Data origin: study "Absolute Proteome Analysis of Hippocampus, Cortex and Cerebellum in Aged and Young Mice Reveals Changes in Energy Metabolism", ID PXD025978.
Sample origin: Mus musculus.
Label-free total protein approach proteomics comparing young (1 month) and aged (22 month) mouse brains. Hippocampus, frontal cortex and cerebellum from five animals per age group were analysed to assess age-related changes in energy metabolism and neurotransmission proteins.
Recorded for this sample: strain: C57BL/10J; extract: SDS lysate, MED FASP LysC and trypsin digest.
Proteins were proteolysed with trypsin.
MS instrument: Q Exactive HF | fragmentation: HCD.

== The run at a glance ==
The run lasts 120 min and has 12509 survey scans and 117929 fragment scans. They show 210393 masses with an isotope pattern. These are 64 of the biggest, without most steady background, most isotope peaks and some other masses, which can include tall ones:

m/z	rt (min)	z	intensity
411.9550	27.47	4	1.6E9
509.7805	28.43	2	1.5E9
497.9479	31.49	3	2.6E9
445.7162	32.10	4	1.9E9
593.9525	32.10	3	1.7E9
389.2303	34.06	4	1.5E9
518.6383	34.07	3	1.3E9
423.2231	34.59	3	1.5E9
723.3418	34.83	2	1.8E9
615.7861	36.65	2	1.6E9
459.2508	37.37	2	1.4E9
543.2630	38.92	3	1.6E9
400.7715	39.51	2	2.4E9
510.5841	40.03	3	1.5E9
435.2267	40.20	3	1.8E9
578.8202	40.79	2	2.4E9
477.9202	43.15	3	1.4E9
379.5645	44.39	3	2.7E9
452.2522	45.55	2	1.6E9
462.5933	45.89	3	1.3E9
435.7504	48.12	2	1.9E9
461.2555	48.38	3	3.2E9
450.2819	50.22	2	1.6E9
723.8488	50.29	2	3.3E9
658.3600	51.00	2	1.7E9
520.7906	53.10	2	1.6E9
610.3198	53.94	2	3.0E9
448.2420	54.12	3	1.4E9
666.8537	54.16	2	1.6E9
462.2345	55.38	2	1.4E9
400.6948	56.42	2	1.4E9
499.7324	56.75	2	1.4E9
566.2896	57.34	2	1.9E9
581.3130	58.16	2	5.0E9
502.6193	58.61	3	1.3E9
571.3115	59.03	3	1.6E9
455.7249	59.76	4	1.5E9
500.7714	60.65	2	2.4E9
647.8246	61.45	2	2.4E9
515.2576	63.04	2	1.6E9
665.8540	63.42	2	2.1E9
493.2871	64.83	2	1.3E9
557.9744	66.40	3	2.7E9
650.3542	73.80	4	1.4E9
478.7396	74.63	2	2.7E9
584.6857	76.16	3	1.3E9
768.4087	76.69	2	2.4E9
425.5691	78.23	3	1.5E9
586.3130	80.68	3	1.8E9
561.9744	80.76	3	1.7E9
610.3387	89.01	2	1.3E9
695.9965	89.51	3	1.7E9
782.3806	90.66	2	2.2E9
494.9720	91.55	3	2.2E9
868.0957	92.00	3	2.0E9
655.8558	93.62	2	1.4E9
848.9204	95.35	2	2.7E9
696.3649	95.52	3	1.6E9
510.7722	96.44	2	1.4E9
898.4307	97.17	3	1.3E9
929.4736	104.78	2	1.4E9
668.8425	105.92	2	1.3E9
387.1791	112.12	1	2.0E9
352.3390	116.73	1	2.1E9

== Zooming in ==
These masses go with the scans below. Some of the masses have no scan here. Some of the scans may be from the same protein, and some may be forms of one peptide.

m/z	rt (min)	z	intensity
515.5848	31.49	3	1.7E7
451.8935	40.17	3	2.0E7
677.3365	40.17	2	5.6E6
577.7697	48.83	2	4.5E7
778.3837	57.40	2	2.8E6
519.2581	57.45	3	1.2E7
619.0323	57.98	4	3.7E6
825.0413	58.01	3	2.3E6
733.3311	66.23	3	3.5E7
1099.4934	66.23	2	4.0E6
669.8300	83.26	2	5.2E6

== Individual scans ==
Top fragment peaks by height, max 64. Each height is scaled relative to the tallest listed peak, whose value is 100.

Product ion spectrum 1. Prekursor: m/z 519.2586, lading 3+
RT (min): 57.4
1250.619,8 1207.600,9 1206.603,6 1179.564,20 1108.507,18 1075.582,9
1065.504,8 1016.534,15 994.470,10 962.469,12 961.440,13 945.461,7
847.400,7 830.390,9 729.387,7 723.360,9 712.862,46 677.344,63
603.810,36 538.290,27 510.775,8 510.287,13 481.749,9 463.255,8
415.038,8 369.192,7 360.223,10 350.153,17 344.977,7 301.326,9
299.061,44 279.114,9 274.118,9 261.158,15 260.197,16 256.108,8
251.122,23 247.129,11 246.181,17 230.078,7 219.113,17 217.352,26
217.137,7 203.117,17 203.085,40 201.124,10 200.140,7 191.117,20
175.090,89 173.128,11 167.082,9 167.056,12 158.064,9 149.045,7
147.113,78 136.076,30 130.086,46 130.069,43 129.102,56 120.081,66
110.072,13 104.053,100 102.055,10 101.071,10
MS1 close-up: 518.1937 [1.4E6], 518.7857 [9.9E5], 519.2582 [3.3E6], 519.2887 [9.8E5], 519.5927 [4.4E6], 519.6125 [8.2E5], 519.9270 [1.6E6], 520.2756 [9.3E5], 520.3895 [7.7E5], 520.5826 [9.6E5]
Proposed peptides:
1) MAFMISRETENVK	99%
From: Spectrin alpha chain, non-erythrocytic 1 (Sptan1, P16546)
Fragment ions:
m/z 147.113: y1
m/z 246.181: y2
m/z 360.223: y3
m/z 481.749: y8^2+
m/z 1075.582: y9
m/z 538.290: y9^2+
m/z 1206.603: y10
m/z 603.810: y10^2+
m/z 677.344: y11^2+
m/z 712.862: y12^2+
m/z 203.085: b2
m/z 350.153: b3
m/z 129.102: y1-H2O
m/z 130.086: y1-NH3
m/z 945.461: y8-NH3
m/z 175.090: a2
m/z 173.128: int. IS-CO
m/z 191.117: int. AF-CO
m/z 201.124: int. IS
m/z 219.113: int. AF
m/z 251.122: int. FM-CO
m/z 279.114: int. FM
m/z 102.055: imm E
m/z 104.053: imm M
m/z 120.081: imm F
m/z 1207.600: y10 13C

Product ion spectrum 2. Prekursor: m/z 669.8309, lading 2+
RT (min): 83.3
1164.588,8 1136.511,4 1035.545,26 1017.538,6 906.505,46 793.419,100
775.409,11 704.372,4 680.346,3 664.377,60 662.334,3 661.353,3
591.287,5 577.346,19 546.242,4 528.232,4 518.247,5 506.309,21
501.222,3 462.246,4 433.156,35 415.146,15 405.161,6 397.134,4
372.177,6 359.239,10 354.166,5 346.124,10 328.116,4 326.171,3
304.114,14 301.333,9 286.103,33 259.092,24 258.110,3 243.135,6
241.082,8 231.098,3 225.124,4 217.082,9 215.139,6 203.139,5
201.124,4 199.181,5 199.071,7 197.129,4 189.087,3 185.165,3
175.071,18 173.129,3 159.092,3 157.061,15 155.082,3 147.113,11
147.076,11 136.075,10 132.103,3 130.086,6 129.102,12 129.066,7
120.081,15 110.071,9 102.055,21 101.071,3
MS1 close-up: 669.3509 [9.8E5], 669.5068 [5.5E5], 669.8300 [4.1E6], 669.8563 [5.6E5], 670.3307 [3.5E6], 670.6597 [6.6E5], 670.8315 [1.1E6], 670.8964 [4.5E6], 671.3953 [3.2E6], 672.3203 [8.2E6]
Proposed peptides:
1) SSEEIESAFRAL	99%
From: Spectrin alpha chain, non-erythrocytic 1 (Sptan1, P16546)
Fragment ions:
m/z 132.103: y1
m/z 203.139: y2
m/z 359.239: y3
m/z 506.309: y4
m/z 577.346: y5
m/z 664.377: y6
m/z 793.419: y7
m/z 906.505: y8
m/z 1035.545: y9
m/z 1164.588: y10
m/z 175.071: b2
m/z 304.114: b3
m/z 433.156: b4
m/z 546.242: b5
m/z 1136.511: b10
m/z 775.409: y7-H2O
m/z 1017.538: y9-H2O
m/z 157.061: b2-H2O
m/z 286.103: b3-H2O
m/z 415.146: b4-H2O
m/z 528.232: b5-H2O
m/z 147.076: a2
m/z 405.161: a4
m/z 518.247: a5
m/z 189.087: int. SE-CO
m/z 199.071: int. SE-H2O
m/z 215.139: int. EI-CO
m/z 217.082: int. SE
m/z 225.124: int. EI-H2O
m/z 231.098: int. EE-CO
m/z 241.082: int. EE-H2O
m/z 243.135: int. EI
m/z 259.092: int. EE
m/z 328.116: int. SEE-H2O
m/z 346.124: int. SEE
m/z 354.166: int. EEI-H2O
m/z 372.177: int. EEI
m/z 462.246: int. SAFR
m/z 501.222: int. EEIE
m/z 102.055: imm E
m/z 120.081: imm F

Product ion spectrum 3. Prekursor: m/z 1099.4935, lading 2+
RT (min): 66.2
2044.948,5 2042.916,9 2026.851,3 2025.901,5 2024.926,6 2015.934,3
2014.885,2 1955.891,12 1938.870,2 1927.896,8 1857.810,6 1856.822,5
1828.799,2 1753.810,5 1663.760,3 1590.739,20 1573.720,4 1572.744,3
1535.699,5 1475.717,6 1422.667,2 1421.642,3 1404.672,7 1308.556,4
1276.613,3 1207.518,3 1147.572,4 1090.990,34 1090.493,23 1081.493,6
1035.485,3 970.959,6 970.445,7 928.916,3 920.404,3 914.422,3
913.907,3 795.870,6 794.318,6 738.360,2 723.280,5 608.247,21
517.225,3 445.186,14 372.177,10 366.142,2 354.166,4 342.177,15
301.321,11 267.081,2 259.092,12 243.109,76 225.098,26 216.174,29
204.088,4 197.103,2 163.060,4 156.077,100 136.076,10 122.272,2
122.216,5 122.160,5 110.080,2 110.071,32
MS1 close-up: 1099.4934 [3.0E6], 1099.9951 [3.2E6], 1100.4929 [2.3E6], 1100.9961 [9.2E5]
Proposed peptides:
1) EELYQNLTREQADYCVSH	99%
From: Spectrin alpha chain, non-erythrocytic 1 (Sptan1, P16546)
Fragment ions:
m/z 156.077: y1
m/z 243.109: y2
m/z 342.177: y3
m/z 445.186: y4
m/z 608.247: y5
m/z 723.280: y6
m/z 794.318: y7
m/z 1207.518: y10
m/z 1308.556: y11
m/z 1421.642: y12
m/z 1535.699: y13
m/z 1663.760: y14
m/z 913.907: y15^2+
m/z 970.445: y16^2+
m/z 259.092: b2
m/z 372.177: b3
m/z 1147.572: b9
m/z 1276.613: b10
m/z 1404.672: b11
m/z 1475.717: b12
m/z 738.360: b12^2+
m/z 1590.739: b13
m/z 795.870: b13^2+
m/z 1753.810: b14
m/z 1856.822: b15
m/z 928.916: b15^2+
m/z 1955.891: b16
m/z 2042.916: b17
m/z 225.098: y2-H2O
m/z 354.166: b3-H2O
m/z 517.225: b4-H2O
m/z 1572.744: b13-H2O
m/z 1573.720: b13-NH3
m/z 920.404: b15-NH3^2+
m/z 1938.870: b16-NH3
m/z 2024.926: b17-H2O
m/z 2025.901: b17-NH3
m/z 1927.896: a16
m/z 1090.493: precursor-H2O^2+
m/z 1090.990: precursor-NH3^2+
m/z 267.081: int. YC
m/z 110.071: imm H
m/z 136.076: imm Y
m/z 1857.810: b15 13C

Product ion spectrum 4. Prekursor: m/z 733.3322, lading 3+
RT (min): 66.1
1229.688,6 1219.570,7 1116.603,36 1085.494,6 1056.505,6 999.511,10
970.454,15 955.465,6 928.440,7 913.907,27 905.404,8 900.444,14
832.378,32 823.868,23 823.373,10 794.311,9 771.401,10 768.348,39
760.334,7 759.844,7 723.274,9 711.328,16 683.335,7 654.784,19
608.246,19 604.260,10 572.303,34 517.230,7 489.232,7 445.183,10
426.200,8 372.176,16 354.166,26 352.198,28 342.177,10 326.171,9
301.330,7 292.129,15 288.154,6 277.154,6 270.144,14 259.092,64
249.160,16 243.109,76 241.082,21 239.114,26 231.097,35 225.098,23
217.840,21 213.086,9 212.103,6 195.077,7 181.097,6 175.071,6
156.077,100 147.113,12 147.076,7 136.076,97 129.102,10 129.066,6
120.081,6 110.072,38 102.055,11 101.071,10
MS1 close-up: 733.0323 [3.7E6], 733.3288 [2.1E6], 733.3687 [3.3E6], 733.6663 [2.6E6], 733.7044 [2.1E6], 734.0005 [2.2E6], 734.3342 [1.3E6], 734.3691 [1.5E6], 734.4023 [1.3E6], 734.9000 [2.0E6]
Same neutral mass as scan 3, at another charge and at about the same time. The peaks in common include scan 3's y2, y3, y4, y5, y6, y7, y15^2+ and y16^2+.
Proposed peptides:
1) EELYQNLTREQADYCVSH	99%
From: Spectrin alpha chain, non-erythrocytic 1 (Sptan1, P16546)
Fragment ions:
m/z 156.077: y1
m/z 243.109: y2
m/z 342.177: y3
m/z 445.183: y4
m/z 608.246: y5
m/z 723.274: y6
m/z 794.311: y7
m/z 604.260: y10^2+
m/z 654.784: y11^2+
m/z 711.328: y12^2+
m/z 768.348: y13^2+
m/z 832.378: y14^2+
m/z 913.907: y15^2+
m/z 970.454: y16^2+
m/z 259.092: b2
m/z 372.176: b3
m/z 225.098: y2-H2O
m/z 759.844: y13-NH3^2+
m/z 823.373: y14-H2O^2+
m/z 823.868: y14-NH3^2+
m/z 905.404: y15-NH3^2+
m/z 241.082: b2-H2O
m/z 354.166: b3-H2O
m/z 517.230: b4-H2O
m/z 102.055: a1
m/z 231.097: a2
m/z 249.160: int. LY-CO
m/z 277.154: int. LY
m/z 292.129: int. YQ
m/z 101.071: imm Q
m/z 110.072: imm H
m/z 136.076: imm Y

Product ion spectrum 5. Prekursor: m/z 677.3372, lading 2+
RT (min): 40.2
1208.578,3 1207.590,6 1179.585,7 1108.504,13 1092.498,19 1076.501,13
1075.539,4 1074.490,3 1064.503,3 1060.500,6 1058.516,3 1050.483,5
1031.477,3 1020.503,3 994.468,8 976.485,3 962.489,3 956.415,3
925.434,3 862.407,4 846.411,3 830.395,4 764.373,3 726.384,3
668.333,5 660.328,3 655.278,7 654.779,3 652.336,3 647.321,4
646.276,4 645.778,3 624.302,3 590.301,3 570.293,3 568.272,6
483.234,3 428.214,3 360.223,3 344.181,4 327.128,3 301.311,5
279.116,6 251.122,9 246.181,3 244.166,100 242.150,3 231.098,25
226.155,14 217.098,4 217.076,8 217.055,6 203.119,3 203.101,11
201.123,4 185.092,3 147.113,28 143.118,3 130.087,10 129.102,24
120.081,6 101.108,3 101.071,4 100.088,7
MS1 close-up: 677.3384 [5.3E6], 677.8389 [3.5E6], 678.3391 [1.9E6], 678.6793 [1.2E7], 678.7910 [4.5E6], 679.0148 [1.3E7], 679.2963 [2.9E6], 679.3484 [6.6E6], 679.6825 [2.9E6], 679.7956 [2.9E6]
Compared with scan 1, this peptide measures about 202.09 Da lighter. Recurring here: that scan's y1, y2 and y3.
Proposed peptides:
1) FMISRETENVK	90%
From: Spectrin alpha chain, non-erythrocytic 1 (Sptan1, P16546)
Fragment ions:
m/z 147.113: y1
m/z 246.181: y2
m/z 360.223: y3
m/z 962.489: y8
m/z 279.116: b2
m/z 764.373: b6
m/z 994.468: b8
m/z 1108.504: b9
m/z 1207.590: b10
m/z 129.102: y1-H2O
m/z 130.087: y1-NH3
m/z 251.122: a2
m/z 1179.585: a10
m/z 668.333: precursor-H2O^2+
m/z 101.108: imm K
m/z 120.081: imm F

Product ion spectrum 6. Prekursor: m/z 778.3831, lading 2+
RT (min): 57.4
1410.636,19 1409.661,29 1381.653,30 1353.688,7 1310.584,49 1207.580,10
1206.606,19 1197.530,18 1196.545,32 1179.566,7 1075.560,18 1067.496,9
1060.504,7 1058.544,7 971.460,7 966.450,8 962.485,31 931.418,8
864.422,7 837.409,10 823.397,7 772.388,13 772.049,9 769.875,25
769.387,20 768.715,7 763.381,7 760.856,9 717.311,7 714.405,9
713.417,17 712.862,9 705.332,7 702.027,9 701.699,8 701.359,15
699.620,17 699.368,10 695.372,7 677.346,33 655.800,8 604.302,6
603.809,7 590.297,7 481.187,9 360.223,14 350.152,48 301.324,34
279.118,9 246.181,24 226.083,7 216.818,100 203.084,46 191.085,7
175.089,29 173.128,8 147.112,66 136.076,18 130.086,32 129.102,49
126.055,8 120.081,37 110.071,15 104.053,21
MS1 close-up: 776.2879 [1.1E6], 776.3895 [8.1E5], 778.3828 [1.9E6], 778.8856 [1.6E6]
Same neutral mass as scan 1, at another charge and at about the same time. The peaks in common include scan 1's y1, y2, y3, y9, y10, y10^2+, y11^2+ and y12^2+.
Proposed peptides:
1) MAFMISRETENVK	99%
From: Spectrin alpha chain, non-erythrocytic 1 (Sptan1, P16546)
Fragment ions:
m/z 147.112: y1
m/z 246.181: y2
m/z 360.223: y3
m/z 962.485: y8
m/z 1075.560: y9
m/z 1206.606: y10
m/z 603.809: y10^2+
m/z 1353.688: y11
m/z 677.346: y11^2+
m/z 712.862: y12^2+
m/z 203.084: b2
m/z 350.152: b3
m/z 481.187: b4
m/z 837.409: b7
m/z 966.450: b8
m/z 1067.496: b9
m/z 1196.545: b10
m/z 1310.584: b11
m/z 655.800: b11^2+
m/z 1409.661: b12
m/z 705.332: b12^2+
m/z 129.102: y1-H2O
m/z 130.086: y1-NH3
m/z 1058.544: y9-NH3
m/z 175.089: a2
m/z 1381.653: a12
m/z 769.387: precursor-H2O^2+
m/z 769.875: precursor-NH3^2+
m/z 279.118: int. FM
m/z 104.053: imm M
m/z 120.081: imm F

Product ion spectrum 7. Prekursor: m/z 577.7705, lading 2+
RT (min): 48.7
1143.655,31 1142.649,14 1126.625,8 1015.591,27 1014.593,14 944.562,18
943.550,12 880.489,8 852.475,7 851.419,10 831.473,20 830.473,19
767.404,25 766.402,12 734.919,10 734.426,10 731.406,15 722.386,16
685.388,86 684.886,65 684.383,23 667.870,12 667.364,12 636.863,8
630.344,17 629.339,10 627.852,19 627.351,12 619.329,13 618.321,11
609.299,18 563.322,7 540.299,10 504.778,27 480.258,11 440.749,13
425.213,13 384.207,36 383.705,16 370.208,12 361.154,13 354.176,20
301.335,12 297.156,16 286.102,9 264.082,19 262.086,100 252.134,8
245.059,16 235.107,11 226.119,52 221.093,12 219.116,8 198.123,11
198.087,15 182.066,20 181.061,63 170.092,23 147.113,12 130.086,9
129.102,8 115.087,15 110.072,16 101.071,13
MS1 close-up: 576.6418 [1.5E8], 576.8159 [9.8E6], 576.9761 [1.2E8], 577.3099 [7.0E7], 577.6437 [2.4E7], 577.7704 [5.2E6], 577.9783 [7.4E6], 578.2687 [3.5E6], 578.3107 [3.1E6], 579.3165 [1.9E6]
Relative to scan 2, the neutral mass is about 184.12 Da lighter. Shifted by that mass: that scan's y6 to 480.258 (y4 here), y7 to 609.299 (y5 here), y8 to 722.386 (y6 here), y9 to 851.419 (y7 here).
Proposed peptides:
1) SSEEIESAFR	90%
From: Spectrin alpha chain, non-erythrocytic 1 (Sptan1, P16546)
Fragment ions:
m/z 480.258: y4
m/z 609.299: y5
m/z 722.386: y6
m/z 851.419: y7
m/z 286.102: b3-H2O
Another precursor seems to contribute: NM(ox)VPQQALVIREGEK, charge 3, m/z 576.64; its peaks: y1 147.113, b2 262.086, b3 361.154, y5 618.321, y6 731.406, y7 830.473, y8 943.550, y9 1014.593, y10 1142.649

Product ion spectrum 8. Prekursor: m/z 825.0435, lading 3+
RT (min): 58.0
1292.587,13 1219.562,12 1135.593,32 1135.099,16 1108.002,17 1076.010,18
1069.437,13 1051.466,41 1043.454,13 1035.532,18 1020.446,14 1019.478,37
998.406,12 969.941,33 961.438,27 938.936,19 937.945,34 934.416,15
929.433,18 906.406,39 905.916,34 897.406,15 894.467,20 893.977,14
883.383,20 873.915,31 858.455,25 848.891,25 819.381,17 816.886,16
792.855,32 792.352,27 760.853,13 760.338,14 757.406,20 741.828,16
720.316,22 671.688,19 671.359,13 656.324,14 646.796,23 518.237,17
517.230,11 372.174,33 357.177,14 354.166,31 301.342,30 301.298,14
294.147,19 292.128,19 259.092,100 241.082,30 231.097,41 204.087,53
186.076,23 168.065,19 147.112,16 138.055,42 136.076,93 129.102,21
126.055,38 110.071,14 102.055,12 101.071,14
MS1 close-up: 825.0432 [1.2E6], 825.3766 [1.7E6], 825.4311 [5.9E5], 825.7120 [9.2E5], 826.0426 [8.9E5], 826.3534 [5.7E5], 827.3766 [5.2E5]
Relative to scan 4, the neutral mass is about 275.13 Da heavier. The peaks in common include scan 4's b2 and b3. Shifted by that mass: scan 4's y2 to 518.237 (y4 here), y4 to 720.316 (y6 here), y5 to 883.383 (y7 here), y6 to 998.406 (y8 here), y7 to 1069.437 (y9 here).
Proposed peptides:
1) EELYQNLTREQADYCVSHM(ox)K	98%
From: Spectrin alpha chain, non-erythrocytic 1 (Sptan1, P16546)
Fragment ions:
m/z 147.112: y1
m/z 294.147: y2
m/z 518.237: y4
m/z 720.316: y6
m/z 883.383: y7
m/z 998.406: y8
m/z 1069.437: y9
m/z 741.828: y12^2+
m/z 792.352: y13^2+
m/z 848.891: y14^2+
m/z 905.916: y15^2+
m/z 969.941: y16^2+
m/z 1051.466: y17^2+
m/z 1108.002: y18^2+
m/z 259.092: b2
m/z 372.174: b3
m/z 129.102: y1-H2O
m/z 816.886: y14-CH4SO^2+
m/z 873.915: y15-CH4SO^2+
m/z 897.406: y15-NH3^2+
m/z 937.945: y16-CH4SO^2+
m/z 961.438: y16-NH3^2+
m/z 1019.478: y17-CH4SO^2+
m/z 1076.010: y18-CH4SO^2+
m/z 241.082: b2-H2O
m/z 354.166: b3-H2O
m/z 517.230: b4-H2O
m/z 102.055: a1
m/z 231.097: a2
m/z 819.381: precursor-NH3^3+
m/z 292.128: int. YQ
m/z 101.071: imm Q
m/z 110.071: imm H
m/z 136.076: imm Y
m/z 792.855: y13^2+ 13C

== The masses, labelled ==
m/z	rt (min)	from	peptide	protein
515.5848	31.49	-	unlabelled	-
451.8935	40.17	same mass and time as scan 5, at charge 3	FMISRETENVK	Sptan1
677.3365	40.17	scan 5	FMISRETENVK	Sptan1
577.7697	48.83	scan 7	SSEEIESAFR	Sptan1
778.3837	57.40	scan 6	MAFMISRETENVK	Sptan1
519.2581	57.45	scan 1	MAFMISRETENVK	Sptan1
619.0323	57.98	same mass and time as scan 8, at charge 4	EELYQNLTREQADYCVSHM(ox)K	Sptan1
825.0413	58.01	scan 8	EELYQNLTREQADYCVSHM(ox)K	Sptan1
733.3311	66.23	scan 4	EELYQNLTREQADYCVSH	Sptan1
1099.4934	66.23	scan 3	EELYQNLTREQADYCVSH	Sptan1
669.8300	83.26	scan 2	SSEEIESAFRAL	Sptan1

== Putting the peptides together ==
- Scans 1, 2, 3, 4, 5, 6, 7 and 8: 6 peptides of Spectrin alpha chain, non-erythrocytic 1 (Sptan1, P16546). These scans cover residues 2392-2416 and 2427-2446 of its 2472 residues.